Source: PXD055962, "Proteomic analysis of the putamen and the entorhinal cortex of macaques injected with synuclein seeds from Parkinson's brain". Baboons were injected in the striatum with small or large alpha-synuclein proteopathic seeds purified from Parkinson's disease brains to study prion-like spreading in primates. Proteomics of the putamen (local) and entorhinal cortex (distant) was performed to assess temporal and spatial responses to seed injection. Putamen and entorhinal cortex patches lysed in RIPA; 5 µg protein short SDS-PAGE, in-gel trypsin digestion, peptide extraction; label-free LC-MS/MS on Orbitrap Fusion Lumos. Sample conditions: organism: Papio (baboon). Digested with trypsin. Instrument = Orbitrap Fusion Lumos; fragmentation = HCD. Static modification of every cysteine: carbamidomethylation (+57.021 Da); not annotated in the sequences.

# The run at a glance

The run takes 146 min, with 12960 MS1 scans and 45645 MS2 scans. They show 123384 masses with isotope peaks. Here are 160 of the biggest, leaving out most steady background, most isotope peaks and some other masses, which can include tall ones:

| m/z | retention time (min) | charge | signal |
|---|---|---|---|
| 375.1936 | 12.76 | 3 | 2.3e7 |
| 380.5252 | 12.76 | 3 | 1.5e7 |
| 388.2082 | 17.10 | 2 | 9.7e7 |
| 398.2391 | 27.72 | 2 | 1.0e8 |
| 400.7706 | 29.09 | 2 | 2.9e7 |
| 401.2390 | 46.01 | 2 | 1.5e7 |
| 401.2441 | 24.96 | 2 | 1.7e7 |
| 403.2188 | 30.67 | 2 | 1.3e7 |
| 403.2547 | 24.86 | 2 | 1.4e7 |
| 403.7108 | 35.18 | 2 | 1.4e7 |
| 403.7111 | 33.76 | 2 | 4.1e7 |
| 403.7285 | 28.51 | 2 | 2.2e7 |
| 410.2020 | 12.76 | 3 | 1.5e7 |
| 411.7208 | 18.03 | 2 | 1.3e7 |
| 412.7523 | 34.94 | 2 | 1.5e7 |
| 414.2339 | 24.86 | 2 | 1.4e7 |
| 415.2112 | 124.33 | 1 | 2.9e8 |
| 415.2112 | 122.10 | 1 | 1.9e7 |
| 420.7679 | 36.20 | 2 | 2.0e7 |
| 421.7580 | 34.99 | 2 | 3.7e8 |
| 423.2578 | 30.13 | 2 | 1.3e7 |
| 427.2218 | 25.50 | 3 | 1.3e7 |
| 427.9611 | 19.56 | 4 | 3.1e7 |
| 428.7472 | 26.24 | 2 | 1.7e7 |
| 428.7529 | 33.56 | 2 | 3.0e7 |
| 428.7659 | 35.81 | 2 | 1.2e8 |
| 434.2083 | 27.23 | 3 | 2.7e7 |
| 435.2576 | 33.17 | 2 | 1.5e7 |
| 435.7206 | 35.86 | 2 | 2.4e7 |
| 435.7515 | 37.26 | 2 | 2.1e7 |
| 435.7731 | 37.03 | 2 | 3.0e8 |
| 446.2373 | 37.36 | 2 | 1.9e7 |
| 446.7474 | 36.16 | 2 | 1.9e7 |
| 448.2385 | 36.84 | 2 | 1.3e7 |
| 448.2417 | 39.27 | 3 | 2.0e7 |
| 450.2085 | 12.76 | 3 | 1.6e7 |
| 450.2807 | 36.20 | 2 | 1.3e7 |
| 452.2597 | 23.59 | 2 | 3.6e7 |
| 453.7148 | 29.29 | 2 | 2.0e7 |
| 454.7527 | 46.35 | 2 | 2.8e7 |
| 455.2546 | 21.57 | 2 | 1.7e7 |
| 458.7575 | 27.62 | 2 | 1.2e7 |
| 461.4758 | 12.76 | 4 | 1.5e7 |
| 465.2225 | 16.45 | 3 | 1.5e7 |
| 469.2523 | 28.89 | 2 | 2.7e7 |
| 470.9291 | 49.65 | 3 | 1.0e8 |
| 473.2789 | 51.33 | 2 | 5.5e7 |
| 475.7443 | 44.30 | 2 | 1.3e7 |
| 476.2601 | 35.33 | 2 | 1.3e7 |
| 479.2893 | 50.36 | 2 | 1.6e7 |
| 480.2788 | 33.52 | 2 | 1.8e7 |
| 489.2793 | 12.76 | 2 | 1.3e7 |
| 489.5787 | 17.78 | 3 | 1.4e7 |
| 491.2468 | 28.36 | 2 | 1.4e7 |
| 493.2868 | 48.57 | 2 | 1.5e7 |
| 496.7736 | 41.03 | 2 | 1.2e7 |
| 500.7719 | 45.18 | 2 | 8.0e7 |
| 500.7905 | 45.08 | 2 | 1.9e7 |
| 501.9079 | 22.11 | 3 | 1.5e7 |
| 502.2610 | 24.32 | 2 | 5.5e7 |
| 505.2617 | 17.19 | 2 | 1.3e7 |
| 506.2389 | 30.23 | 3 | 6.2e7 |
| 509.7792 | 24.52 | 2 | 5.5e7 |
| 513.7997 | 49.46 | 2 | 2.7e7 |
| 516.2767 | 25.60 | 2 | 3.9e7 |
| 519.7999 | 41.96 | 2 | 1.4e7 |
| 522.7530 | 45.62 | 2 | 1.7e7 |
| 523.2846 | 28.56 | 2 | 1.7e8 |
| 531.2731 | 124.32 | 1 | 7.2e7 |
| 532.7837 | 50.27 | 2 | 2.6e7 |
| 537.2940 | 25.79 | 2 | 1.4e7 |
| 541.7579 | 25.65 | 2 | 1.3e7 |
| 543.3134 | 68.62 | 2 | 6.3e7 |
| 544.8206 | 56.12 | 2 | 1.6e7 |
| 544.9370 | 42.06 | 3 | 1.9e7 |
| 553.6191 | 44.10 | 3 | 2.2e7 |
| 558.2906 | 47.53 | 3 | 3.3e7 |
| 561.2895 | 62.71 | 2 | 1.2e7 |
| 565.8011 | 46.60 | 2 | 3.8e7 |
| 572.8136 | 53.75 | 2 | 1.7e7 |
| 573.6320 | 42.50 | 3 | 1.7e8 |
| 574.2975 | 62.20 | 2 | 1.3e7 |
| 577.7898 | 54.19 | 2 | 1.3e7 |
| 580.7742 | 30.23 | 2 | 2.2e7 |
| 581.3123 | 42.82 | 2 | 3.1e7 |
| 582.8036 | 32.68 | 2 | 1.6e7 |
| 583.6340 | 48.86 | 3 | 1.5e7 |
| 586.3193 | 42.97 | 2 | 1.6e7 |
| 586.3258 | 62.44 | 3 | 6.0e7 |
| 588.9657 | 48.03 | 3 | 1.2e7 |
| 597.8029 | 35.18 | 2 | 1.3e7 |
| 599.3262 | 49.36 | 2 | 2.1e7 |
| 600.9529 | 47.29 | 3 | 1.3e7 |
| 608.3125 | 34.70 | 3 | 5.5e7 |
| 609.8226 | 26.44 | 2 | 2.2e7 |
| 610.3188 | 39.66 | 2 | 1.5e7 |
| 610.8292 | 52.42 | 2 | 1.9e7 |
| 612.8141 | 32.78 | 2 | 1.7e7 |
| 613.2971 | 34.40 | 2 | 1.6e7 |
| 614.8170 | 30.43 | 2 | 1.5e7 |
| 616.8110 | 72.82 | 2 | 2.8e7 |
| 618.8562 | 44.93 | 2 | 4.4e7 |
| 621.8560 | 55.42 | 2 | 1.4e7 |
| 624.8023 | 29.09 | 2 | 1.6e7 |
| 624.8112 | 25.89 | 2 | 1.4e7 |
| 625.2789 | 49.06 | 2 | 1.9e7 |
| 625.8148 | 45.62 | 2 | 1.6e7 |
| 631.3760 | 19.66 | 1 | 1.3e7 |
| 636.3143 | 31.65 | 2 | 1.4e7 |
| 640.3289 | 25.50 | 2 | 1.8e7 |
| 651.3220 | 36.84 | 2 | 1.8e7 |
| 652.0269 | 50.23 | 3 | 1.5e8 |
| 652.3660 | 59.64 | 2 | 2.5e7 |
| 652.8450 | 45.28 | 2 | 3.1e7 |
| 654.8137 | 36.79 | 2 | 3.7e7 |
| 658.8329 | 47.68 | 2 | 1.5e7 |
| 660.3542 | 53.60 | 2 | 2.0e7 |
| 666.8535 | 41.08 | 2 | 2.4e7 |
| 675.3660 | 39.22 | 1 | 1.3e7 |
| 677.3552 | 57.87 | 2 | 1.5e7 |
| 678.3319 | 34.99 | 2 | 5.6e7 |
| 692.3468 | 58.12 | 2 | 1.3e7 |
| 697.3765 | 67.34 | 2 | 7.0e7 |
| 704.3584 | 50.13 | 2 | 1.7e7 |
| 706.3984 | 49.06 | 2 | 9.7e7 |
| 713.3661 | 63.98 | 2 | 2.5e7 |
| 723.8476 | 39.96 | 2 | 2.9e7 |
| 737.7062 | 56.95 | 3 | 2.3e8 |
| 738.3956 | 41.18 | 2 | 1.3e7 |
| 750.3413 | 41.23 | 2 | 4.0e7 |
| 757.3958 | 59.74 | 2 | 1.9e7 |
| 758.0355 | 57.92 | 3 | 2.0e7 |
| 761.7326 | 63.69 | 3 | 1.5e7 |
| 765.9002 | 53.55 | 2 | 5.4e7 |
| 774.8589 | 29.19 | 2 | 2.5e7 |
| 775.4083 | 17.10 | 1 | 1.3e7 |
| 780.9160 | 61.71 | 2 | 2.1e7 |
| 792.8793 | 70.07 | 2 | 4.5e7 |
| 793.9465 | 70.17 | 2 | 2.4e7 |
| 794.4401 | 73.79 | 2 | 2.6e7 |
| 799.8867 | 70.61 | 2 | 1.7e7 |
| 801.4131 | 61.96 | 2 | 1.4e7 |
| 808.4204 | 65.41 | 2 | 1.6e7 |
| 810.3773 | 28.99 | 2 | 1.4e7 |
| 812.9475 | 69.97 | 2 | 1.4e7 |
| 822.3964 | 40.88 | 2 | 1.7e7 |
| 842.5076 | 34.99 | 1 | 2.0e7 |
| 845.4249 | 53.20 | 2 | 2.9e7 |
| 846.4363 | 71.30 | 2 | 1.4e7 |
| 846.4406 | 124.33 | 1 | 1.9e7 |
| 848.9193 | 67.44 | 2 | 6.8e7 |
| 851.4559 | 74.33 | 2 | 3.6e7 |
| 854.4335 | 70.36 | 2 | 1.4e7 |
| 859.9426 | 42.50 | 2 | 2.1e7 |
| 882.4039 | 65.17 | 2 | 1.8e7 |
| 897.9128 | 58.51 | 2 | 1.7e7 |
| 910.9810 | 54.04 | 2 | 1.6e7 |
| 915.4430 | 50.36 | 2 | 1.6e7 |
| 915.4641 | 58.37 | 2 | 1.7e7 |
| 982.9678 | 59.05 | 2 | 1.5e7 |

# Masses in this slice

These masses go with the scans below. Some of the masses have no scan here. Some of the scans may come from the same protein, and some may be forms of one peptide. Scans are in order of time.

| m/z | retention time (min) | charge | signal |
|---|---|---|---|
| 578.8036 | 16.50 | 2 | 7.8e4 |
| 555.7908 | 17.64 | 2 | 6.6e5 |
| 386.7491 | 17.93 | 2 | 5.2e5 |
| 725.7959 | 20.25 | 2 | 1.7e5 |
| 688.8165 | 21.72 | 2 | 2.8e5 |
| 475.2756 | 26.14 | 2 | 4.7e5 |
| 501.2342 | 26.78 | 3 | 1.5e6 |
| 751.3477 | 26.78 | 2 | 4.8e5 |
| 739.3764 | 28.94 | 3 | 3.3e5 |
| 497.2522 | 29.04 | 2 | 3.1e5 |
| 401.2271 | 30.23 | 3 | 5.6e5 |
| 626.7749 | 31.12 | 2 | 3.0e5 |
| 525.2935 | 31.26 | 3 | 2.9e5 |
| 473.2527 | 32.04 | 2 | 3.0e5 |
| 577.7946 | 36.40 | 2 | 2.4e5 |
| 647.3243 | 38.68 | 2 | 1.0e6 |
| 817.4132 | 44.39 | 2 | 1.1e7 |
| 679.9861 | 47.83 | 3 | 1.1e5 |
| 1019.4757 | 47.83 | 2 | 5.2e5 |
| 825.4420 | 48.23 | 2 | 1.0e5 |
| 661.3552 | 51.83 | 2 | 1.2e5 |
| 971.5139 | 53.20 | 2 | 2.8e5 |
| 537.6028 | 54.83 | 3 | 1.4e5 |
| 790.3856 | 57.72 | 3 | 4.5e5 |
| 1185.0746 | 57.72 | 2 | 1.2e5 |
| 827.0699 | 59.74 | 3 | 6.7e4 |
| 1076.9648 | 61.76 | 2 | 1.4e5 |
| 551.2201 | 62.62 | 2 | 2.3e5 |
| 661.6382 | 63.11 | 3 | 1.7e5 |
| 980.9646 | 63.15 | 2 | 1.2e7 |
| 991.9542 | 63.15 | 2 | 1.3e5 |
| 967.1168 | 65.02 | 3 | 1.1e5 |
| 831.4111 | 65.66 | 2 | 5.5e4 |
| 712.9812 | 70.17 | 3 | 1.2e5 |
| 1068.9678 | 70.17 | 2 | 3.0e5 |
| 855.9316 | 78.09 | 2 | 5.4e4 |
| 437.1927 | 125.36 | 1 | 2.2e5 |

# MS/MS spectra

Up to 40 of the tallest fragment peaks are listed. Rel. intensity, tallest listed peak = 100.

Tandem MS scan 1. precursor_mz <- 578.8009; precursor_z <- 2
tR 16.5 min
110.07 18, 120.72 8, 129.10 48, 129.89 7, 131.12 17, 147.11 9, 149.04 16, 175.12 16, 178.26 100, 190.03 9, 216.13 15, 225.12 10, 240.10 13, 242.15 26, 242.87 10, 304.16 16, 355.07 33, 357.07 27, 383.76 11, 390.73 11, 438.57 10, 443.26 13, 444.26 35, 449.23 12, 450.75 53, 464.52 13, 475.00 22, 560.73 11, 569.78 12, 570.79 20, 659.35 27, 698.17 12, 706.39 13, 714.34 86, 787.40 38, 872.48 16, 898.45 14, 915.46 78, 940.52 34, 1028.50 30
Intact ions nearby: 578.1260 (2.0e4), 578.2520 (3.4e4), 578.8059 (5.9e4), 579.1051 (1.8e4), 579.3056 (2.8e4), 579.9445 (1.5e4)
Match: KSVQPPSEER [99%]
Identified fragments: 175.12 (y1) | 216.13 (b2) | 304.16 (y2) | 443.26 (b4) | 706.39 (b7-H2O) | 714.34 (y6) | 1028.50 (y9)

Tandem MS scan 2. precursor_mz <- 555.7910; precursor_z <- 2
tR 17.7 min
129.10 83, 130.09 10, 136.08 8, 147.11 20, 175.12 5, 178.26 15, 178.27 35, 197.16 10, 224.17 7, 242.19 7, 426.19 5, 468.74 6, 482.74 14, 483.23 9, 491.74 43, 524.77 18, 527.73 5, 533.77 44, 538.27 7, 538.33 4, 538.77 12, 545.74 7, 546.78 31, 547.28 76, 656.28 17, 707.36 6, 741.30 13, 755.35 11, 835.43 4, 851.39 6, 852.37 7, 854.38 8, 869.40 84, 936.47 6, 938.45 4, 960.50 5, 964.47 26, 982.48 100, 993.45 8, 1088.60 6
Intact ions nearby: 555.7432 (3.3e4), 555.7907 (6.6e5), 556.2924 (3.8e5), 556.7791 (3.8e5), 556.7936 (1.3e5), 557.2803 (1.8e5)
Match: KLNVTEQEK with a sodium ion in place of a proton (+21.982 Da) (unlocalised) [90%]
Identified fragments: 129.10 (y1-H2O) | 130.09 (y1-NH3) | 147.11 (y1) | 224.17 (b2-H2O) | 242.19 (b2) | 426.19 (y7-H2O^2) | 482.74 (b8^2) | 483.23 (y8-NH3^2) | 491.74 (y8^2) | 538.33 (b5-H2O) | 546.78 (parent-H2O^2) | 547.28 (parent-NH3^2) | 656.28 (y5) | 707.36 (b6) | 755.35 (y6) | 835.43 (b7) | 851.39 (y7-H2O) | 852.37 (y7-NH3) | 869.40 (y7) | 936.47 (a8) | 964.47 (b8) | 982.48 (y8)

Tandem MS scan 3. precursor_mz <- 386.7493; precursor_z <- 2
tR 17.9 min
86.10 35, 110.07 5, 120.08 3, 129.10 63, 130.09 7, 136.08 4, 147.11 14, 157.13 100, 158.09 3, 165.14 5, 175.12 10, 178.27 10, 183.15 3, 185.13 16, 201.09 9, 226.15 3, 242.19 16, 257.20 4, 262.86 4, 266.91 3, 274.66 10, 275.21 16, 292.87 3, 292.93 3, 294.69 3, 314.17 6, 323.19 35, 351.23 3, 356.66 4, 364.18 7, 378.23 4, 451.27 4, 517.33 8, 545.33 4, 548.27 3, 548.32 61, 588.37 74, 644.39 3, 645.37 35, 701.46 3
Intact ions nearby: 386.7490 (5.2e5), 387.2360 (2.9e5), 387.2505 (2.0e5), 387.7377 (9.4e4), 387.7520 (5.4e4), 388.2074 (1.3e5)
Match: AIAEIKK [95%]
Identified fragments: 86.10 (imm. L/I) | 129.10 (y1-H2O) | 130.09 (y1-NH3) | 147.11 (y1) | 157.13 (a2) | 185.13 (b2) | 201.09 (int. AE) | 242.19 (int. IK) | 257.20 (y2-H2O) | 275.21 (y2) | 294.69 (y5^2) | 314.17 (int. IAE) | 351.23 (y6^2) | 378.23 (parent-NH3^2) | 517.33 (y4) | 588.37 (y5) | 701.46 (y6)

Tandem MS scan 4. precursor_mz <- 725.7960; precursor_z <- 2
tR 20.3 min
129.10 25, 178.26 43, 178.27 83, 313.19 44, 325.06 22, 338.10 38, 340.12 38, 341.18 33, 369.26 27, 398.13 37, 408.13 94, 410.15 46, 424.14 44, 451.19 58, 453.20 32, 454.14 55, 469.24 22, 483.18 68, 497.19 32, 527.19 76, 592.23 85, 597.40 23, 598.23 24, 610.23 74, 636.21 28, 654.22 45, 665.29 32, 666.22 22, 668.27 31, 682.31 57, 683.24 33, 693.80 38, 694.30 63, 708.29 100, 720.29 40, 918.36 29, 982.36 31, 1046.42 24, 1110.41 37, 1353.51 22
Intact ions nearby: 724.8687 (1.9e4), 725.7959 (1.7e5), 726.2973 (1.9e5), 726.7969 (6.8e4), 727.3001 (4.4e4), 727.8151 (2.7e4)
Match: PSGVQM[Oxidation]DQPCCR [85%]
Identified fragments: 313.19 (a4) | 341.18 (b4) | 469.24 (b5) | 592.23 (y4) | 668.27 (y11-H2O^2) | 693.80 (parent-CH4SO^2) | 694.30 (parent-CH4SO^2 M+1) | 720.29 (y5) | 918.36 (y7-CH4SO) | 982.36 (y7) | 1046.42 (y8-CH4SO) | 1110.41 (y8)

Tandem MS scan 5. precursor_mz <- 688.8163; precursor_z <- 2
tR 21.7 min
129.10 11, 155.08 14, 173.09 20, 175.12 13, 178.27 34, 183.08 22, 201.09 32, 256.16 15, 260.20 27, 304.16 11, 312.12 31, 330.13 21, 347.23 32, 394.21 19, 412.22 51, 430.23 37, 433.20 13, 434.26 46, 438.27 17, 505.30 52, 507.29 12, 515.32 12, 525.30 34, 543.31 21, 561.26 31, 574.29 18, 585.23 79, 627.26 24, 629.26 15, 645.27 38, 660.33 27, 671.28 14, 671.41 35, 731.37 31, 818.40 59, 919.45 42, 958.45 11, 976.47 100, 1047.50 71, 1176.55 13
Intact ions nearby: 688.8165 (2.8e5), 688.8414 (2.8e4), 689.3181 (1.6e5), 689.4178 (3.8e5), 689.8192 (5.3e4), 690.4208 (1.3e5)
Match: EAEAGTSAVQEER [99%]
Identified fragments: 173.09 (a2) | 175.12 (y1) | 183.08 (b2-H2O) | 201.09 (b2) | 304.16 (y2) | 312.12 (b3-H2O) | 330.13 (b3) | 433.20 (y3) | 561.26 (y4) | 660.33 (y5) | 731.37 (y6) | 818.40 (y7) | 919.45 (y8) | 958.45 (y9-H2O) | 976.47 (y9) | 1047.50 (y10) | 1176.55 (y11)

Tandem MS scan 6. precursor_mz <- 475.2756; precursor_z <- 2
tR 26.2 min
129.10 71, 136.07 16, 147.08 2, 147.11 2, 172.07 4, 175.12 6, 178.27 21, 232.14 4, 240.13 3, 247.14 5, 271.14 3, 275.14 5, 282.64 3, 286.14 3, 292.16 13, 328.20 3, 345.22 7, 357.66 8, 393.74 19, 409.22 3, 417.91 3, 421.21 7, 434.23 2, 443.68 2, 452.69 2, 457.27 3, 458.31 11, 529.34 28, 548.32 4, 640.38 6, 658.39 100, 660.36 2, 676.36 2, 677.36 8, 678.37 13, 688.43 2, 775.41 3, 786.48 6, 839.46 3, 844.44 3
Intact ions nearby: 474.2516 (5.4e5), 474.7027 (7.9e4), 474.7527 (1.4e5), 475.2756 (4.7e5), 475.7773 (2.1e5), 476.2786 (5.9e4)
Match: YKEALLGR [99%]
Identified fragments: 136.07 (imm. Y) | 175.12 (y1) | 232.14 (y2) | 275.14 (b2-NH3) | 292.16 (b2) | 328.20 (y3-NH3) | 345.22 (y3) | 393.74 (y7^2) | 421.21 (b3) | 458.31 (y4) | 529.34 (y5) | 640.38 (y6-H2O) | 658.39 (y6) | 786.48 (y7)

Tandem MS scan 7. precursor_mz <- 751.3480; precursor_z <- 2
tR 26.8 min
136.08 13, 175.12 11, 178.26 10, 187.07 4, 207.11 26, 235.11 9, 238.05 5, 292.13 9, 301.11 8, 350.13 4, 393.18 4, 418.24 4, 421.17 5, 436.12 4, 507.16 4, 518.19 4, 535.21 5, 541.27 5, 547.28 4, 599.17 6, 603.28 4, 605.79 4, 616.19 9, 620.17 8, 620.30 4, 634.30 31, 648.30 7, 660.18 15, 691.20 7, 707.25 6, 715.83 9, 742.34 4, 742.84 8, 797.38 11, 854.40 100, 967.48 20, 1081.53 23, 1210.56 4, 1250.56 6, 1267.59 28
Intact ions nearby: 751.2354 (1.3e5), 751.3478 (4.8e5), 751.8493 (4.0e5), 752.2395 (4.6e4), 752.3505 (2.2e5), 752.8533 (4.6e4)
Match: AYGENIGYSEKDR [99%]
Identified fragments: 136.08 (imm. Y) | 175.12 (y1) | 187.07 (int. GE) | 207.11 (a2) | 235.11 (b2) | 292.13 (b3) | 301.11 (int. GEN) | 350.13 (int. YGE) | 393.18 (a4) | 418.24 (y3) | 421.17 (b4) | 518.19 (b5-NH3) | 535.21 (b5) | 541.27 (y9^2) | 547.28 (y4) | 605.79 (y10^2) | 620.30 (a6) | 648.30 (b6) | 715.83 (y12^2) | 742.34 (parent-H2O^2) | 742.84 (parent-NH3^2) | 797.38 (y6) | 854.40 (y7) | 967.48 (y8) | 1081.53 (y9) | 1210.56 (y10) | 1250.56 (y11-NH3) | 1267.59 (y11)

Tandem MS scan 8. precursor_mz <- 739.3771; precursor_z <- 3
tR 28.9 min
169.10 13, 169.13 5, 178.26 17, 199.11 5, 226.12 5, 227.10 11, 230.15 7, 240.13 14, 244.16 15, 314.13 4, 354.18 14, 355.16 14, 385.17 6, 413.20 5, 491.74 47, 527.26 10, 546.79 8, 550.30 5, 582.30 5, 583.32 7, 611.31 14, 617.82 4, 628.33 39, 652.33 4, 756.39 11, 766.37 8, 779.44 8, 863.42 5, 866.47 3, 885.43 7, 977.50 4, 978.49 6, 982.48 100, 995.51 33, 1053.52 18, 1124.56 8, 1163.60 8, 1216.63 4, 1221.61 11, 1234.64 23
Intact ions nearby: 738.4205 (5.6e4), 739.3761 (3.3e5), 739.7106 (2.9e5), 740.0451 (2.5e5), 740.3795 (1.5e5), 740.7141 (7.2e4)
Match: TKPQQPVSEPAAPEQPASEPK [75%]
Identified fragments: 169.10 (int. PA) | 199.11 (int. EP-CO) | 226.12 (int. PQ) | 227.10 (int. EP) | 230.15 (b2) | 240.13 (int. PAA) | 244.16 (y2) | 314.13 (int. SEP) | 354.18 (int. PQQ) | 355.16 (int. PEQ) | 385.17 (int. SEPA) | 413.20 (int. PVSE) | 491.74 (y9^2) | 527.26 (y10^2) | 546.79 (b10^2) | 550.30 (int. PQQPV) | 582.30 (b11^2) | 583.32 (b5) | 611.31 (y12^2) | 617.82 (b12^2) | 628.33 (y6) | 756.39 (y7) | 779.44 (b7) | 866.47 (b8) | 885.43 (y8) | 977.50 (b9-H2O) | 978.49 (b9-NH3) | 982.48 (y9) | 995.51 (b9) | 1053.52 (y10) | 1124.56 (y11) | 1163.60 (b11) | 1216.63 (b12-H2O) | 1221.61 (y12) | 1234.64 (b12)

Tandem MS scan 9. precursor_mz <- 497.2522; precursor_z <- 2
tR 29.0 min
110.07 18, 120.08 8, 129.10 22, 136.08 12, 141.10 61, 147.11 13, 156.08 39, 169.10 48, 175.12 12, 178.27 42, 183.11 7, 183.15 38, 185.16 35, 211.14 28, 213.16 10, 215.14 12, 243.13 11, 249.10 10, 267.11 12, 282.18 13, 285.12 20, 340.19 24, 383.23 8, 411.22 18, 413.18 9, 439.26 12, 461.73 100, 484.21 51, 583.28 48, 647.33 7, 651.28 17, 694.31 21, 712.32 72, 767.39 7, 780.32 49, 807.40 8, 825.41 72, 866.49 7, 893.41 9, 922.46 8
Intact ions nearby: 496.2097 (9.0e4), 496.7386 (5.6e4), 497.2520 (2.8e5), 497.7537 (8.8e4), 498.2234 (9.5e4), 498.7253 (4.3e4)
Match: APLEVAQEH [99%]
Identified fragments: 110.07 (imm. H) | 141.10 (a2) | 156.08 (y1) | 169.10 (b2) | 183.15 (int. PL-CO) | 211.14 (int. PL) | 215.14 (int. LE-CO) | 243.13 (int. LE) | 267.11 (y2-H2O) | 282.18 (b3) | 285.12 (y2) | 340.19 (int. PLE) | 383.23 (a4) | 411.22 (b4) | 413.18 (y3) | 439.26 (int. PLEV) | 461.73 (y8^2) | 484.21 (y4) | 583.28 (y5) | 694.31 (y6-H2O) | 712.32 (y6) | 807.40 (y7-H2O) | 825.41 (y7) | 922.46 (y8)

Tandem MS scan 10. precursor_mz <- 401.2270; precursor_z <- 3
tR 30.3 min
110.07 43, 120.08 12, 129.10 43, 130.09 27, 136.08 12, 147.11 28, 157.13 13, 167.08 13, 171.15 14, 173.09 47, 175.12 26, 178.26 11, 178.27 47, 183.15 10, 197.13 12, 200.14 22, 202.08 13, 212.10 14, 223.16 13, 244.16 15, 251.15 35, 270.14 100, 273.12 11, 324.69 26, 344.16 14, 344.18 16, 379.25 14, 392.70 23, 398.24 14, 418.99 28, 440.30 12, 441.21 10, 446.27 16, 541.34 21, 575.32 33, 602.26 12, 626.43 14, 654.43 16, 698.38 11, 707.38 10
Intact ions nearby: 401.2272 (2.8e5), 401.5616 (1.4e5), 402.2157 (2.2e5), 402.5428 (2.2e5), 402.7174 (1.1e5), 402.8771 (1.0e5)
Match: PNSAAIHLKPPG [99%]
Identified fragments: 110.07 (imm. H) | 173.09 (y2) | 212.10 (b2) | 270.14 (y3) | 273.12 (int. NSA) | 324.69 (y6^2) | 344.16 (int. NSAA) | 379.25 (int. HLK) | 398.24 (y4) | 441.21 (b5)

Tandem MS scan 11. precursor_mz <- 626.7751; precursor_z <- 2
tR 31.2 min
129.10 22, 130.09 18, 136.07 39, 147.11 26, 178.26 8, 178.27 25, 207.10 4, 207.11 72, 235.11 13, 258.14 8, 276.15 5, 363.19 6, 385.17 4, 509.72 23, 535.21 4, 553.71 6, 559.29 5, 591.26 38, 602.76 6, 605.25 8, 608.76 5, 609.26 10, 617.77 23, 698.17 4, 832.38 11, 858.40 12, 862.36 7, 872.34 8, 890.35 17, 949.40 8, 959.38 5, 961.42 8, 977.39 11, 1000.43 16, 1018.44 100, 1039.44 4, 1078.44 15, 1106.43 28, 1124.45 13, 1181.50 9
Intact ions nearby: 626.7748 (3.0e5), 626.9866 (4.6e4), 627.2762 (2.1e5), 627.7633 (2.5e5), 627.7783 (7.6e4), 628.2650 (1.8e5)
Match: unidentified

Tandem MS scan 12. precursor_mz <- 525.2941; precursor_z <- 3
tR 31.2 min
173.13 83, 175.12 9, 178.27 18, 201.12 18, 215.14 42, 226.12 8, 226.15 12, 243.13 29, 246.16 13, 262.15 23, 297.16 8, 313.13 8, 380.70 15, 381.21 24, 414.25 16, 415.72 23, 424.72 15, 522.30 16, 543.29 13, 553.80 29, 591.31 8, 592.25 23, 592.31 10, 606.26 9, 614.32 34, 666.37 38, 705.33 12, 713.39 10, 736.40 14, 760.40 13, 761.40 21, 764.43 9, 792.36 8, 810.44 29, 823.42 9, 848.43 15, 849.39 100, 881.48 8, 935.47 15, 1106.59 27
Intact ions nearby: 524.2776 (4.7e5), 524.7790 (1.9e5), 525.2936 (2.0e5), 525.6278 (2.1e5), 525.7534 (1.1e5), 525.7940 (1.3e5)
Match: LEPKPQAPVAEAAPR [99%]
Identified fragments: 175.12 (y1) | 215.14 (a2) | 243.13 (b2) | 297.16 (int. PQA) | 414.25 (y4) | 522.30 (int. PKPQA) | 543.29 (y5) | 553.80 (y11^2) | 614.32 (y6) | 666.37 (y13^2) | 713.39 (y7) | 764.43 (b7) | 810.44 (y8) | 881.48 (y9) | 1106.59 (y11)

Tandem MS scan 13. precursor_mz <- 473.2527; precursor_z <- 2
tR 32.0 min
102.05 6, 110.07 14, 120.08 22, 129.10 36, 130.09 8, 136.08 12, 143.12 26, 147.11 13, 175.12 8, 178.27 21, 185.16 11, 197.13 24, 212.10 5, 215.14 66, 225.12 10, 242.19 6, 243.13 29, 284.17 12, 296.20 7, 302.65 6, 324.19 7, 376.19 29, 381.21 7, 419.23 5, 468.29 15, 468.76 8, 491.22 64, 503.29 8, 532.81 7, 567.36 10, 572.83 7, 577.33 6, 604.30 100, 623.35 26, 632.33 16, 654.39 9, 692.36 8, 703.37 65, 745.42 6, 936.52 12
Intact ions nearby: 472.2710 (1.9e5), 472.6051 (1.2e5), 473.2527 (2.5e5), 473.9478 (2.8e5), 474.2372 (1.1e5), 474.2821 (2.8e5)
Match: ELVLDNSR [99%]
Identified fragments: 102.05 (a1) | 175.12 (y1) | 215.14 (a2) | 225.12 (b2-H2O) | 243.13 (b2) | 302.65 (y5^2) | 324.19 (b3-H2O) | 376.19 (y3) | 491.22 (y4) | 604.30 (y5) | 703.37 (y6)
Apparently also in the isolation window: ELLKPNASVALHK/3 at m/z 473.95, with 147.11 (y1) | 284.17 (y2) | 468.29 (y4) | 567.36 (y5) | 654.39 (y6) | 936.52 (y9)

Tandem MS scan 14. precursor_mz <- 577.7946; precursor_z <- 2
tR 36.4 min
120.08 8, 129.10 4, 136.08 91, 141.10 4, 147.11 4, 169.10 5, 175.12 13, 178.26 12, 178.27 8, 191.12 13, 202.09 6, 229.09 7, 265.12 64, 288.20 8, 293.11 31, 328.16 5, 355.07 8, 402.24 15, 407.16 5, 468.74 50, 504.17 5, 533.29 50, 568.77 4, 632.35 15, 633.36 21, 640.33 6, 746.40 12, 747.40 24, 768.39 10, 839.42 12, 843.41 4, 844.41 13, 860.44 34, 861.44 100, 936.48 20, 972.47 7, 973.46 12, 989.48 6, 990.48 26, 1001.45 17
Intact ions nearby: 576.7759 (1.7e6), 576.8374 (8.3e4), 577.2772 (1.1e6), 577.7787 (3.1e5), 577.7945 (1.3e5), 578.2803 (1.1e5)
Match: AFPAQTTSGFK [99%]
Identified fragments: 120.08 (imm. F) | 129.10 (y1-H2O) | 147.11 (y1) | 191.12 (a2) | 468.74 (y9^2) | 640.33 (y6) | 768.39 (y7) | 839.42 (y8) | 936.48 (y9)
Apparently also in the isolation window: YENNVMNIR/2 at m/z 576.78, with 175.12 (y1) | 288.20 (y2) | 293.11 (b2) | 402.24 (y3) | 407.16 (b3) | 533.29 (y4) | 632.35 (y5) | 746.40 (y6) | 860.44 (y7) | 989.48 (y8)

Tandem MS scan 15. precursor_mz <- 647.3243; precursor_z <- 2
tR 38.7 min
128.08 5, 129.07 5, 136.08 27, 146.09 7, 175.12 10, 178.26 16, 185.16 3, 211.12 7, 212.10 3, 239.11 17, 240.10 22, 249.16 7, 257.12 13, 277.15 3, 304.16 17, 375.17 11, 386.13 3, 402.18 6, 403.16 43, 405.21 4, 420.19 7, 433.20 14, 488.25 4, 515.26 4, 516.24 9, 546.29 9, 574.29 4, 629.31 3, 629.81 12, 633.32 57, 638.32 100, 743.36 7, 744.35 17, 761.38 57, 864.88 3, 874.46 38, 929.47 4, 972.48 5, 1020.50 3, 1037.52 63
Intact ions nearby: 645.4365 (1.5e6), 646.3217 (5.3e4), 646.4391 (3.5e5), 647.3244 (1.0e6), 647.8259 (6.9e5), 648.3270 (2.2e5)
Match: QQYLQSIEER [99%]
Identified fragments: 136.08 (imm. Y) | 175.12 (y1) | 239.11 (b2-H2O) | 240.10 (b2-NH3) | 249.16 (int. YL-CO) | 257.12 (b2) | 277.15 (int. YL) | 304.16 (y2) | 402.18 (b3-H2O) | 403.16 (b3-NH3) | 405.21 (int. QYL) | 420.19 (b3) | 433.20 (y3) | 515.26 (b4-H2O) | 516.24 (b4-NH3) | 546.29 (y4) | 574.29 (y9-H2O^2) | 633.32 (y5) | 638.32 (parent-H2O^2) | 743.36 (y6-H2O) | 744.35 (y6-NH3) | 761.38 (y6) | 874.46 (y7) | 972.48 (b8-H2O) | 1020.50 (y8-NH3) | 1037.52 (y8)

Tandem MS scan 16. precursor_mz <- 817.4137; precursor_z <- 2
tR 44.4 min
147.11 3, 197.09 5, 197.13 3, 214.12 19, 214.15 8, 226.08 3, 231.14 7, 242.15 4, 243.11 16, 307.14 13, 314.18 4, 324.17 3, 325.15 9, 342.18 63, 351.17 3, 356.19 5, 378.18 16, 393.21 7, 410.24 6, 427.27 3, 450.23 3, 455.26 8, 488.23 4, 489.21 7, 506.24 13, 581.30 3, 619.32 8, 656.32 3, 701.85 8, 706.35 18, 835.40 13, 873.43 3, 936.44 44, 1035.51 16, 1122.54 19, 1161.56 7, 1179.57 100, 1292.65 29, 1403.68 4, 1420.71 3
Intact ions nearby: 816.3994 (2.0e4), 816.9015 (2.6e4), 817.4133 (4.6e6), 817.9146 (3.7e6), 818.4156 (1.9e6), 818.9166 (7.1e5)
Match: VNQIGSVTESLQACK [80%]; VNQIGSVTESIQACK [15%]
I/L variants: identical fragment masses.
Identified fragments (top candidate): 147.11 (y1) | 197.09 (b2-NH3) | 214.12 (b2) | 214.15 (int. QI-CO) | 242.15 (int. QI) | 243.11 (int. NQ) | 307.14 (y2) | 314.18 (a3) | 324.17 (b3-H2O) | 325.15 (b3-NH3) | 342.18 (b3) | 356.19 (int. NQI) | 378.18 (y3) | 427.27 (a4) | 455.26 (b4) | 488.23 (y4-H2O) | 489.21 (y4-NH3) | 506.24 (y4) | 581.30 (b6-H2O) | 619.32 (y5) | 701.85 (y13-H2O^2) | 706.35 (y6) | 835.40 (y7) | 936.44 (y8) | 1035.51 (y9) | 1122.54 (y10) | 1161.56 (y11-H2O) | 1179.57 (y11) | 1292.65 (y12) | 1403.68 (y13-NH3) | 1420.71 (y13)

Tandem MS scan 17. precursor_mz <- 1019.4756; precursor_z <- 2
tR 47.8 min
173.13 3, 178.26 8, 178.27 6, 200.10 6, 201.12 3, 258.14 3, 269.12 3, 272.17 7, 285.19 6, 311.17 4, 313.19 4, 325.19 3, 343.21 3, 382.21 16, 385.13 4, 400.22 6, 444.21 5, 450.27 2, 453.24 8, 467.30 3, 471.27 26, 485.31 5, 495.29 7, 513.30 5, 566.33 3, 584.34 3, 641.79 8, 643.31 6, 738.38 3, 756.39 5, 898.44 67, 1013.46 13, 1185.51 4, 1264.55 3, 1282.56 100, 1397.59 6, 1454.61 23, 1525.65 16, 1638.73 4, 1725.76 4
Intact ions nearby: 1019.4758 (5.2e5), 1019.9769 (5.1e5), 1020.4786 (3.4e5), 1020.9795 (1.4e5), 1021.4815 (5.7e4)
Match: AAGLSLAGDPGDDPSAGDGAAPR [99%]
Identified fragments: 173.13 (int. LS-CO) | 200.10 (b3) | 201.12 (int. LS) | 258.14 (int. GLS) | 272.17 (y2) | 285.19 (a4) | 313.19 (b4) | 343.21 (y3) | 382.21 (b5-H2O) | 385.13 (int. DPGD) | 400.22 (b5) | 471.27 (y5) | 485.31 (a6) | 495.29 (b6-H2O) | 513.30 (b6) | 566.33 (b7-H2O) | 584.34 (b7) | 641.79 (y14^2) | 643.31 (y7) | 738.38 (b9-H2O) | 756.39 (b9) | 898.44 (y10) | 1013.46 (y11) | 1185.51 (y13) | 1264.55 (y14-H2O) | 1282.56 (y14) | 1397.59 (y15) | 1454.61 (y16) | 1525.65 (y17) | 1638.73 (y18) | 1725.76 (y19)

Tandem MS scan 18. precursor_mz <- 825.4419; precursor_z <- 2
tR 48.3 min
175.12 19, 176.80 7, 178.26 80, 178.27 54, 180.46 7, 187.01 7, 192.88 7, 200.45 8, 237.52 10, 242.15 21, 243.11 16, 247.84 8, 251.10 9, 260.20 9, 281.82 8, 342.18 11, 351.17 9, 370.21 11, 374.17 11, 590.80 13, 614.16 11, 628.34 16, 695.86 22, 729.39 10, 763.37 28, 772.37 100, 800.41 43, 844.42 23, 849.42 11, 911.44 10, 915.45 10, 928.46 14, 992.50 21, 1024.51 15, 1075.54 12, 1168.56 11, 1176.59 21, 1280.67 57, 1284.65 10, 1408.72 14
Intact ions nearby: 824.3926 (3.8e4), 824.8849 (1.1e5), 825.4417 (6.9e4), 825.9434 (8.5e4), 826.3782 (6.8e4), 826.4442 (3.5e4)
Match: LQQPAALQPLASCPR [90%]
Identified fragments: 175.12 (y1) | 242.15 (b2) | 370.21 (b3) | 695.86 (y13-H2O^2) | 800.41 (y7) | 911.44 (y8-NH3) | 928.46 (y8) | 1024.51 (y9-NH3) | 1280.67 (y12) | 1408.72 (y13)

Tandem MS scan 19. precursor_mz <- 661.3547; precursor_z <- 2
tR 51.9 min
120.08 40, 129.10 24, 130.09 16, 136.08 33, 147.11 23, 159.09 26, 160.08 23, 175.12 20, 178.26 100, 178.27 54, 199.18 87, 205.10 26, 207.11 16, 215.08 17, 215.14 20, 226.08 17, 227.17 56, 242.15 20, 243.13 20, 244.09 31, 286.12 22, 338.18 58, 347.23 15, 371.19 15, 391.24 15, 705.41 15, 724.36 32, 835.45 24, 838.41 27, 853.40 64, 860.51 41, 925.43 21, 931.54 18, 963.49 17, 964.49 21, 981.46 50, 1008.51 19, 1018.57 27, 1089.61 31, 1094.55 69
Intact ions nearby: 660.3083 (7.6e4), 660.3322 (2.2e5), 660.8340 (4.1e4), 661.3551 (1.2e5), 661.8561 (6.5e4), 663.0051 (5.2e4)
Match: MTASAASELILSK [99%]
Identified fragments: 129.10 (y1-H2O) | 130.09 (y1-NH3) | 147.11 (y1) | 205.10 (a2) | 215.08 (b2-H2O) | 286.12 (b3-H2O) | 347.23 (y3) | 860.51 (y8) | 931.54 (y9) | 1018.57 (y10) | 1089.61 (y11)

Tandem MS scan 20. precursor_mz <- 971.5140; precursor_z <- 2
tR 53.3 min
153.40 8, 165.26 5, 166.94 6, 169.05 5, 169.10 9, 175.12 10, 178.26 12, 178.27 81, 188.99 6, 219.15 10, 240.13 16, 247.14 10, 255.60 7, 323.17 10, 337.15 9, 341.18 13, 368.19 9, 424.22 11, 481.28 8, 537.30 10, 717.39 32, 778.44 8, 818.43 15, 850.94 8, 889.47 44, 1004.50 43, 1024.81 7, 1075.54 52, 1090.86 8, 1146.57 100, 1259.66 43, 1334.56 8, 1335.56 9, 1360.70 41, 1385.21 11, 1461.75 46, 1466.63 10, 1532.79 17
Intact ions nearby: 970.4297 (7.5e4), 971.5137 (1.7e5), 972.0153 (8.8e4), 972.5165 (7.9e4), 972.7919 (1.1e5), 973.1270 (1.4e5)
Match: LGAPAATTIAADATPSGSLTR [99%]
Identified fragments: 169.10 (int. AP) | 175.12 (y1) | 240.13 (int. APA) | 341.18 (int. PAAT) | 481.28 (b6) | 717.39 (y7) | 778.44 (b9-H2O) | 818.43 (y8) | 850.94 (y18^2) | 889.47 (y9) | 1004.50 (y10) | 1075.54 (y11) | 1146.57 (y12) | 1259.66 (y13) | 1360.70 (y14) | 1461.75 (y15) | 1532.79 (y16)

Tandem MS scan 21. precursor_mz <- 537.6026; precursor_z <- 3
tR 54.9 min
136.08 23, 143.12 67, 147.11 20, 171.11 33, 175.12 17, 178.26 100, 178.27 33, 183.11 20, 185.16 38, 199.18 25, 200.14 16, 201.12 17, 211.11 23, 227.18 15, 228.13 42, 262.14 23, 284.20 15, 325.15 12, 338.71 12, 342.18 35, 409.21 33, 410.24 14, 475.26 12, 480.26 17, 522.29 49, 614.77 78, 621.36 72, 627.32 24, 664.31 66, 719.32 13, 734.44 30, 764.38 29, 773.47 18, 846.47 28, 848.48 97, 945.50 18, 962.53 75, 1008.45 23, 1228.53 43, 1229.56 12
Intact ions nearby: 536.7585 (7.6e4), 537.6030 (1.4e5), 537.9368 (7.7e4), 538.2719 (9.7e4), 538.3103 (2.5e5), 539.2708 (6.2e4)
Match: AVLVGYDEHFSFAR [99%]
Identified fragments: 136.08 (imm. Y) | 143.12 (a2) | 171.11 (b2) | 175.12 (y1) | 284.20 (b3) | 480.26 (y4) | 614.77 (y10^2) | 627.32 (y5) | 664.31 (y11^2) | 764.38 (y6) | 1008.45 (y8) | 1228.53 (y10)
Apparently also in the isolation window: LNNLVLFDK/2 at m/z 538.31, with 147.11 (y1) | 228.13 (b2) | 262.14 (y2) | 342.18 (b3) | 409.21 (y3) | 522.29 (y4) | 621.36 (y5) | 734.44 (y6) | 848.48 (y7) | 962.53 (y8)

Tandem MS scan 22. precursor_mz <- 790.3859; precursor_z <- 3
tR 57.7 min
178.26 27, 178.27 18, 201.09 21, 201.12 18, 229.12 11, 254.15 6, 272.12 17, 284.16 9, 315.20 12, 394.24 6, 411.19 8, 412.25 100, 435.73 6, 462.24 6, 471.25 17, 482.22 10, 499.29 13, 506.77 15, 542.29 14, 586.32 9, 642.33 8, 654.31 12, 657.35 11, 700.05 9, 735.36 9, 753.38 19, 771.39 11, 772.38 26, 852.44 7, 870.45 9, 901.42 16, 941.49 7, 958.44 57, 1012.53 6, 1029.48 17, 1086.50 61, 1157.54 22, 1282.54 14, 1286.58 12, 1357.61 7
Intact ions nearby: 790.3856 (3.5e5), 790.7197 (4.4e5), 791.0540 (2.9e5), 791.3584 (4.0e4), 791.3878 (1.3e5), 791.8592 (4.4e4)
Match: EVAEAATVVAAAEAGAGEDASSPPAK [99%]
Identified fragments: 201.09 (int. AE) | 201.12 (a2) | 229.12 (b2) | 272.12 (int. AEA) | 315.20 (y3) | 394.24 (y4-H2O) | 411.19 (b4-H2O) | 412.25 (y4) | 482.22 (b5-H2O) | 499.29 (y5) | 586.32 (y6) | 654.31 (b7-H2O) | 657.35 (y7) | 753.38 (b8-H2O) | 771.39 (b8) | 772.38 (y8) | 852.44 (b9-H2O) | 870.45 (b9) | 901.42 (y9) | 941.49 (b10) | 958.44 (y10) | 1012.53 (b11) | 1029.48 (y11) | 1086.50 (y12) | 1157.54 (y13) | 1286.58 (y14) | 1357.61 (y15)

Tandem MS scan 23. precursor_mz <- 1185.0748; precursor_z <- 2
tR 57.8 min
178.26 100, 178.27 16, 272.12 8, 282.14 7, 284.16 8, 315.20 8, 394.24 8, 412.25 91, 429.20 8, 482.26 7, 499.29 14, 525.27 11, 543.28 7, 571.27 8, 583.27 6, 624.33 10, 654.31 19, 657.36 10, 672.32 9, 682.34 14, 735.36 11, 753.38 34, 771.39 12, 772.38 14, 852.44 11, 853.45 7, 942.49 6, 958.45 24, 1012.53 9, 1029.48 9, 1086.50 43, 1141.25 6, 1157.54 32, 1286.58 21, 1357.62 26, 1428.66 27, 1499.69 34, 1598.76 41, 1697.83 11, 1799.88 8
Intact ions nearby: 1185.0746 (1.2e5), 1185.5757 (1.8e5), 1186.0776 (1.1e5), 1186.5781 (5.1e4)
The same neutral mass as scan 22, in a different charge state and at about the same time. Recurring here: scan 22's y7, y8, y10, y11, y12, y13, y14 and y15.
Match: EVAEAATVVAAAEAGAGEDASSPPAK [99%]
Identified fragments: 272.12 (int. AEA) | 282.14 (b3-H2O) | 315.20 (y3) | 394.24 (y4-H2O) | 412.25 (y4) | 429.20 (b4) | 482.26 (y5-NH3) | 499.29 (y5) | 543.28 (a6) | 571.27 (b6) | 654.31 (b7-H2O) | 657.36 (y7) | 672.32 (b7) | 753.38 (b8-H2O) | 771.39 (b8) | 772.38 (y8) | 852.44 (b9-H2O) | 958.45 (y10) | 1012.53 (b11) | 1029.48 (y11) | 1086.50 (y12) | 1157.54 (y13) | 1286.58 (y14) | 1357.62 (y15) | 1428.66 (y16) | 1499.69 (y17) | 1598.76 (y18) | 1697.83 (y19)

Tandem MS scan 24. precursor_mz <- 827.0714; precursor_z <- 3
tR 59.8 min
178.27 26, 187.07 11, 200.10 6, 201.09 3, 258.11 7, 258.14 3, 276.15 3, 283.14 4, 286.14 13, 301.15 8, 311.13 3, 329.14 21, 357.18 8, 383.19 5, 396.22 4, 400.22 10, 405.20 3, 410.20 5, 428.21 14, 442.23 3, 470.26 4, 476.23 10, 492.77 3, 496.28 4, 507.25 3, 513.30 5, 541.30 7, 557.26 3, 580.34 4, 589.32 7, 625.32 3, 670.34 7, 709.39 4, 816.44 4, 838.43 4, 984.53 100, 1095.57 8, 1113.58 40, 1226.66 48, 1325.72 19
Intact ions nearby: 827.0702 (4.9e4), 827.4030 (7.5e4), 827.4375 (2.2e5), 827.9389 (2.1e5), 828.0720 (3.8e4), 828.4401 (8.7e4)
Match: LQEAVEANLGTAM[Oxidation]TYTLFEYAK [60%]
Identified fragments: 442.23 (b4) | 513.30 (a5) | 541.30 (b5) | 670.34 (b6)
Apparently also in the isolation window: AAGEVLEPANLLAEEK/2 at m/z 827.44, with 200.10 (b3) | 276.15 (y2) | 329.14 (b4) | 405.20 (y3) | 428.21 (b5) | 476.23 (y4) | 589.32 (y5) | 816.44 (y7) | 838.43 (b9) | 984.53 (y9) | 1113.58 (y10) | 1226.66 (y11) | 1325.72 (y12)

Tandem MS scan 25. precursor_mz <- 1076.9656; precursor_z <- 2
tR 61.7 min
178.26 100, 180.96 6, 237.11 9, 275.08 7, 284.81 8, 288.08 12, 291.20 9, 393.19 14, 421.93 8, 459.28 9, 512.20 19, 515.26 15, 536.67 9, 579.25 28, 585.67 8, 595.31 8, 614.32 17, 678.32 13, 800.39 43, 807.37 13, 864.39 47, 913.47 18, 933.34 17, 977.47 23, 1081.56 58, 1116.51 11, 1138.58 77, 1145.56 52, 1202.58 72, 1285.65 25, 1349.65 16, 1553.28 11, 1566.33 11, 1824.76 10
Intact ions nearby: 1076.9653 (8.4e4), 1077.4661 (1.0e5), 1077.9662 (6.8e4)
Match: ELGDDCNFGPALGEVGEAM[Oxidation]R [90%]
Identified fragments: 288.08 (int. GDD) | 393.19 (y3) | 512.20 (b5-H2O) | 515.26 (y5-CH4SO) | 579.25 (y5) | 614.32 (y6-CH4SO) | 678.32 (y6) | 800.39 (y8-CH4SO) | 807.37 (y7) | 864.39 (y8) | 913.47 (y9-CH4SO) | 933.34 (b8-H2O) | 977.47 (y9) | 1081.56 (y11-CH4SO) | 1138.58 (y12-CH4SO) | 1145.56 (y11) | 1202.58 (y12) | 1285.65 (y13-CH4SO) | 1349.65 (y13)

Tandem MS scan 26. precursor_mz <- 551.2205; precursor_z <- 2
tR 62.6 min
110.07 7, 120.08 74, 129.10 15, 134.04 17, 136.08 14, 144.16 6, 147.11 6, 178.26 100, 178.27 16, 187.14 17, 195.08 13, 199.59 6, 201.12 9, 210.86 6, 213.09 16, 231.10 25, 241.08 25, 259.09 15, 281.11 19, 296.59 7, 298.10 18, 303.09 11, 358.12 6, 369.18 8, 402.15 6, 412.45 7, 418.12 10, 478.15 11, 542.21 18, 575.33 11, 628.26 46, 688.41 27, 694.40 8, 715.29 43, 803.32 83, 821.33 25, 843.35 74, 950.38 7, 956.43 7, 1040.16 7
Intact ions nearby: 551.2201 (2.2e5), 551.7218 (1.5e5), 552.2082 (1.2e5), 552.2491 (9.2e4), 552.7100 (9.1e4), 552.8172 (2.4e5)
Match: EEGASPLDFD and a sodium ion in place of a proton (+21.982 Da), position not fixed by the fragments [90%]
Identified fragments: 120.08 (imm. F) | 134.04 (y1) | 231.10 (a2) | 241.08 (b2-H2O) | 259.09 (b2) | 281.11 (y2) | 298.10 (b3-H2O) | 418.12 (y3) | 628.26 (y5) | 715.29 (y6) | 803.32 (b8-H2O) | 821.33 (b8) | 843.35 (y8) | 950.38 (b9-H2O)

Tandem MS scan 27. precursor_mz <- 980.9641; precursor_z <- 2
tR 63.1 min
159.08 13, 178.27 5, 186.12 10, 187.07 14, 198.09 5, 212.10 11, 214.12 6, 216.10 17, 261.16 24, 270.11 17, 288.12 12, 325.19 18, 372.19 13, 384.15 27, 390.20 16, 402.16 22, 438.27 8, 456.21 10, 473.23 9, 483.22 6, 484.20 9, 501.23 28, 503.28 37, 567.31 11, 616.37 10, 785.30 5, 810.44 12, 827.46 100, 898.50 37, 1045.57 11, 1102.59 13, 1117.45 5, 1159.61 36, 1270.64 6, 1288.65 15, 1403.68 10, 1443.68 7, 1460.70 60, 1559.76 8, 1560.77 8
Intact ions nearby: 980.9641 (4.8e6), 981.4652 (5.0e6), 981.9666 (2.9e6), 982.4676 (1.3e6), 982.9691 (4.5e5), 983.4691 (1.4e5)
Match: DATNVGDEGGFAPNILENK [99%]
Identified fragments: 159.08 (a2) | 186.12 (int. NV-CO) | 187.07 (b2) | 198.09 (int. TN-H2O) | 212.10 (int. PN) | 214.12 (int. NV) | 216.10 (int. TN) | 261.16 (y2) | 270.11 (b3-H2O) | 288.12 (b3) | 325.19 (int. PNI) | 372.19 (y3-H2O) | 384.15 (b4-H2O) | 390.20 (y3) | 402.16 (b4) | 438.27 (int. PNIL) | 473.23 (a5) | 483.22 (b5-H2O) | 484.20 (b5-NH3) | 501.23 (b5) | 503.28 (y4) | 567.31 (int. PNILE) | 616.37 (y5) | 785.30 (b8-NH3) | 810.44 (y7-NH3) | 827.46 (y7) | 898.50 (y8) | 1045.57 (y9) | 1102.59 (y10) | 1117.45 (b12-NH3) | 1159.61 (y11) | 1270.64 (y12-H2O) | 1288.65 (y12) | 1403.68 (y13) | 1443.68 (y14-NH3) | 1460.70 (y14) | 1559.76 (y15) | 1560.77 (y15 M+1)

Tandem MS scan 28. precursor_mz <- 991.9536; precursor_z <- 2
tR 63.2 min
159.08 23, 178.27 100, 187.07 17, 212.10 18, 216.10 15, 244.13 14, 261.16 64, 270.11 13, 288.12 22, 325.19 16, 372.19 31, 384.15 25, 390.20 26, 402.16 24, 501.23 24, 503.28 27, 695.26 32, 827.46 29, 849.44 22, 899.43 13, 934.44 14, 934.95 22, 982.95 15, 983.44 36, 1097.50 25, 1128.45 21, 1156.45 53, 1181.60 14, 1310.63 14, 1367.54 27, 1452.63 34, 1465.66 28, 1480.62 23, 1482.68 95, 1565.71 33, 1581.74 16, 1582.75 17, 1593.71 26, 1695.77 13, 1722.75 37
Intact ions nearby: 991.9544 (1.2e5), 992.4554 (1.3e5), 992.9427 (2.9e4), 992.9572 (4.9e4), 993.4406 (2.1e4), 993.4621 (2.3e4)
Relative to scan 27, the neutral mass is about 21.98 Da heavier. Recurring here: scan 27's b2, b3, b4, b5, y2, y3, y4 and y7. Shifted by that mass: scan 27's y14 to 1482.68, y15 to 1581.74.
Match: DATNVGDEGGFAPNILENK plus a sodium ion in place of a proton (+21.982 Da), site not determined [90%]
Identified fragments: 159.08 (a2) | 187.07 (b2) | 212.10 (int. PN) | 216.10 (int. TN) | 244.13 (y2-NH3) | 261.16 (y2) | 270.11 (b3-H2O) | 288.12 (b3) | 325.19 (int. PNI) | 372.19 (y3-H2O) | 384.15 (b4-H2O) | 390.20 (y3) | 402.16 (b4) | 501.23 (b5) | 503.28 (y4) | 695.26 (b7) | 827.46 (y7) | 934.44 (y18^2) | 982.95 (parent-H2O^2) | 983.44 (parent-NH3^2) | 1128.45 (a12) | 1156.45 (b12) | 1367.54 (b14) | 1452.63 (a15) | 1465.66 (y14-NH3) | 1480.62 (b15) | 1482.68 (y14) | 1565.71 (a16) | 1581.74 (y15) | 1582.75 (y15 M+1) | 1593.71 (b16) | 1695.77 (y16) | 1722.75 (b17)

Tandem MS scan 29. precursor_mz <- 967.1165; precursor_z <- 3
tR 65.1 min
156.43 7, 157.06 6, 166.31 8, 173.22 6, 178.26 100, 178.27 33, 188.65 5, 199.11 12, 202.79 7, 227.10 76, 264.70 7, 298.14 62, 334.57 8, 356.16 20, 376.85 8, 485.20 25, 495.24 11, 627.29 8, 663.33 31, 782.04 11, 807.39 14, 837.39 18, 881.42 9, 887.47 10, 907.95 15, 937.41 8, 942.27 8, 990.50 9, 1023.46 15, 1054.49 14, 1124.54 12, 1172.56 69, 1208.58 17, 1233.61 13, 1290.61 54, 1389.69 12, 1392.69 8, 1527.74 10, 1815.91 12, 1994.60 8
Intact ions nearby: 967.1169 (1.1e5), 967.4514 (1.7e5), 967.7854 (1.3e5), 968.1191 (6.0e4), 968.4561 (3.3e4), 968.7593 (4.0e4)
Match: [Gln->pyro-Glu]-QFPEAPSCSVSISHVGPIADSSPASSSSK [90%]
Identified fragments: 298.14 (int. PEA) | 356.16 (b3) | 485.20 (b4) | 495.24 (y5) | 663.33 (y7) | 807.39 (y17^2) | 837.39 (y9) | 1023.46 (y11) | 1172.56 (y24^2) | 1290.61 (y14) | 1389.69 (y15)

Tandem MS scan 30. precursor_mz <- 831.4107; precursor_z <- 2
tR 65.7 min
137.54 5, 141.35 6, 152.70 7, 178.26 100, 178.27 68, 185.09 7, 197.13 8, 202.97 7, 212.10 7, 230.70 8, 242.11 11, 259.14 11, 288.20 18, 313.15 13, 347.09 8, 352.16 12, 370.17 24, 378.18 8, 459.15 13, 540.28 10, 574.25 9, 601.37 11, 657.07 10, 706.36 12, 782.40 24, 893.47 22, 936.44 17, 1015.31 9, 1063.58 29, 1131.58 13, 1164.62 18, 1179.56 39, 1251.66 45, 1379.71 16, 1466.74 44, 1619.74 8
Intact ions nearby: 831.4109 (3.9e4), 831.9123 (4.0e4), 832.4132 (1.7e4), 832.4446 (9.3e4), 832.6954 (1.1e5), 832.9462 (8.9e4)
Match: [Formyl]-VNQIGSVTESLQACK [70%]; [Formyl]-VNQIGSVTESIQACK [20%]
I/L variants: identical fragment masses.
Identified fragments (top candidate): 242.11 (b2) | 352.16 (b3-H2O) | 370.17 (b3) | 378.18 (y3) | 540.28 (b5) | 706.36 (y6) | 936.44 (y8) | 1179.56 (y11)

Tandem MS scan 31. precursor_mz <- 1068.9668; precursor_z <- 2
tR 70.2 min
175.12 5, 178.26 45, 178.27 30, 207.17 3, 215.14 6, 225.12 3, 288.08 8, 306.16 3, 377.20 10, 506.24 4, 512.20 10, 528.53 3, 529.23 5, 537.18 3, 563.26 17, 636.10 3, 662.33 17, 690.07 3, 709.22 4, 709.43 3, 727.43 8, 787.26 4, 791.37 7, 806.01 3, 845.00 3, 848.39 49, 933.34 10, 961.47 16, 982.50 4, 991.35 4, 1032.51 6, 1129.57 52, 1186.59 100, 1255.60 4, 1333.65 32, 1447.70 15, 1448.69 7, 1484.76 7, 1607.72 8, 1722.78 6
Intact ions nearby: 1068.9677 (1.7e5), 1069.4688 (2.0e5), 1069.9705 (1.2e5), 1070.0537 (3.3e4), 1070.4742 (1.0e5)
Against scan 25, the neutral mass is about 16.00 Da lighter. Moved by the same mass: that scan's y3 to 377.20, y5 to 563.26, y6 to 662.33, y7 to 791.37, y8 to 848.39.
Match: ELGDDCNFGPALGEVGEAMR [99%]
Identified fragments: 175.12 (y1) | 215.14 (a2) | 225.12 (b2-H2O) | 288.08 (int. GDD) | 306.16 (y2) | 377.20 (y3) | 506.24 (y4) | 512.20 (b5-H2O) | 563.26 (y5) | 662.33 (y6) | 787.26 (b7-NH3) | 791.37 (y7) | 848.39 (y8) | 933.34 (b8-H2O) | 961.47 (y9) | 1032.51 (y10) | 1129.57 (y11) | 1186.59 (y12) | 1333.65 (y13) | 1447.70 (y14) | 1607.72 (y15)

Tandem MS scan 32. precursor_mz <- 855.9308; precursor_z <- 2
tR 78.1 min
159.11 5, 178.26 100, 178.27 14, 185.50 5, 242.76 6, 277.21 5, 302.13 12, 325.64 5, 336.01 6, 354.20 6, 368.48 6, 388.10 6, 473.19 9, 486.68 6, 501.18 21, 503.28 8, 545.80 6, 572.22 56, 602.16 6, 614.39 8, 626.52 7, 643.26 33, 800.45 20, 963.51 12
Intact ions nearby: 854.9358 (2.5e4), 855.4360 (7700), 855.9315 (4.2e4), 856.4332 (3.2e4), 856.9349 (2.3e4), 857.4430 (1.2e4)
Match: SVDFLDAYPSILDQK [90%]
Identified fragments: 159.11 (a2) | 302.13 (b3) | 503.28 (y4) | 800.45 (y7) | 963.51 (y8)

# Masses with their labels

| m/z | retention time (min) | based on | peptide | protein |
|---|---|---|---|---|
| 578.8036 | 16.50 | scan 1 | KSVQPPSEER | SEPTIN9 |
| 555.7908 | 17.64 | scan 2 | KLNVTEQEK + a sodium ion in place of a proton (+21.982 Da) (site open) | phosphopyruvate hydratase (A0A096MWA8) |
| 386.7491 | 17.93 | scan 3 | AIAEIKK | Succinate dehydrogenase [ubiquinone] iron-sulfur subunit, mitochondrial (A0A096MXT4) |
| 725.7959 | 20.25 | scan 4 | PSGVQM[Oxidation]DQPCCR | SH3GL2 |
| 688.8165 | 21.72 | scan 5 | EAEAGTSAVQEER | PHF24 |
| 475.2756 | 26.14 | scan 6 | YKEALLGR | ARHGDIA |
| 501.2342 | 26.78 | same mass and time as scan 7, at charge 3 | AYGENIGYSEKDR | ATP1B1 |
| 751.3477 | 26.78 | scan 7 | AYGENIGYSEKDR | ATP1B1 |
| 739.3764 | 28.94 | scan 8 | TKPQQPVSEPAAPEQPASEPK (uncertain) | - |
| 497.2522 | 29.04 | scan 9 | APLEVAQEH | PLPBP |
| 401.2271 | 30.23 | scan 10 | PNSAAIHLKPPG | PHF24 |
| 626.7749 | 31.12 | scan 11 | not assigned | - |
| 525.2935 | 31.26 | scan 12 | LEPKPQAPVAEAAPR | SEPTIN9 |
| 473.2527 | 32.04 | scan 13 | ELVLDNSR | Acidic leucine-rich nuclear phosphoprotein 32 family member (A0A096NMH2) |
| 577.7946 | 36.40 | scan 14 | AFPAQTTSGFK | BAIAP2 |
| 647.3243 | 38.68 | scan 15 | QQYLQSIEER | Succinate dehydrogenase [ubiquinone] iron-sulfur subunit, mitochondrial (A0A096MXT4) |
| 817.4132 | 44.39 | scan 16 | VNQIGSVTESLQACK (I or L uncertain) | phosphopyruvate hydratase (A0A096MWA8) |
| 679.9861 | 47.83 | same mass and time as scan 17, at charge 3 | AAGLSLAGDPGDDPSAGDGAAPR | PDXP |
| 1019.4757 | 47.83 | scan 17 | AAGLSLAGDPGDDPSAGDGAAPR | PDXP |
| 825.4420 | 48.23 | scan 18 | LQQPAALQPLASCPR | RABGGTA |
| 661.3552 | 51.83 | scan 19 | MTASAASELILSK | Calcium-dependent secretion activator 1 (A0A2I3MN36) |
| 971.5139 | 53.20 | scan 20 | LGAPAATTIAADATPSGSLTR | CORO1B |
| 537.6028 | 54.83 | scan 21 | AVLVGYDEHFSFAR | PDXP |
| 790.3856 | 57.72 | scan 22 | EVAEAATVVAAAEAGAGEDASSPPAK | VAT1 |
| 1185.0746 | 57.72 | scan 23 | EVAEAATVVAAAEAGAGEDASSPPAK | VAT1 |
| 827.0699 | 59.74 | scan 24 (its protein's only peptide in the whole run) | LQEAVEANLGTAM[Oxidation]TYTLFEYAK (uncertain) | RWDD4, if the peptide is right (rests on one peptide) |
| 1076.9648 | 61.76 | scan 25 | ELGDDCNFGPALGEVGEAM[Oxidation]R | SH3GL2 |
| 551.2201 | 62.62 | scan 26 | EEGASPLDFD, carrying a sodium ion in place of a proton (+21.982 Da) at an undetermined site | NSF |
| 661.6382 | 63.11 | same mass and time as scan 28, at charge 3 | DATNVGDEGGFAPNILENK with a sodium ion in place of a proton (+21.982 Da); the site is not settled | phosphopyruvate hydratase (A0A096MWA8) |
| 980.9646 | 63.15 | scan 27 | DATNVGDEGGFAPNILENK | phosphopyruvate hydratase (A0A096MWA8) |
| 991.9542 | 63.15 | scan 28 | DATNVGDEGGFAPNILENK and a sodium ion in place of a proton (+21.982 Da), position not fixed by the fragments | phosphopyruvate hydratase (A0A096MWA8) |
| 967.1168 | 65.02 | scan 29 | [Gln->pyro-Glu]-QFPEAPSCSVSISHVGPIADSSPASSSSK | PHF24 |
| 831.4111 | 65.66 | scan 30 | [Formyl]-VNQIGSVTESLQACK (I or L uncertain) | phosphopyruvate hydratase (A0A096MWA8) |
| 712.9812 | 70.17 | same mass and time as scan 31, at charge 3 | ELGDDCNFGPALGEVGEAMR | SH3GL2 |
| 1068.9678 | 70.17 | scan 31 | ELGDDCNFGPALGEVGEAMR | SH3GL2 |
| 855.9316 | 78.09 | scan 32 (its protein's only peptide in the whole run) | SVDFLDAYPSILDQK | ACOX3 (rests on one peptide) |
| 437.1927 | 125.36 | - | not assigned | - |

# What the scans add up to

- Scans 1 and 12: 2 peptides of Septin 9 (SEPTIN9, A0A096NT54, Papio anubis). These scans cover residues 223-237 and 326-335 of its 586 residues.
- Scans 2, 16, 27, 28 and 30: 3 peptides of phosphopyruvate hydratase (A0A096MWA8, Papio anubis). These scans cover residues 81-89, 203-221 and 344-358 of its 434 residues.
- Scans 3 and 15: 2 peptides of Succinate dehydrogenase [ubiquinone] iron-sulfur subunit, mitochondrial (A0A096MXT4, Papio anubis). These scans cover residues 168-177 and 262-268 of its 280 residues.
- Scans 4, 25 and 31: 2 peptides of SH3 domain containing GRB2 like 2, endophilin A1 (SH3GL2, A0A2I3MK86, Papio anubis). These scans cover residues 104-123 and 286-297 of its 353 residues.
- Scans 5, 10 and 29: 3 peptides of PHD finger protein 24 (PHF24, A0A096P197, Papio anubis). These scans cover residues 114-126, 381-409 and 443-454 of its 454 residues.
- Scans 17 and 21: 2 peptides of Chronophin (PDXP, A0A096NJX4, Papio anubis). These scans cover residues 170-192 and 195-208 of its 346 residues.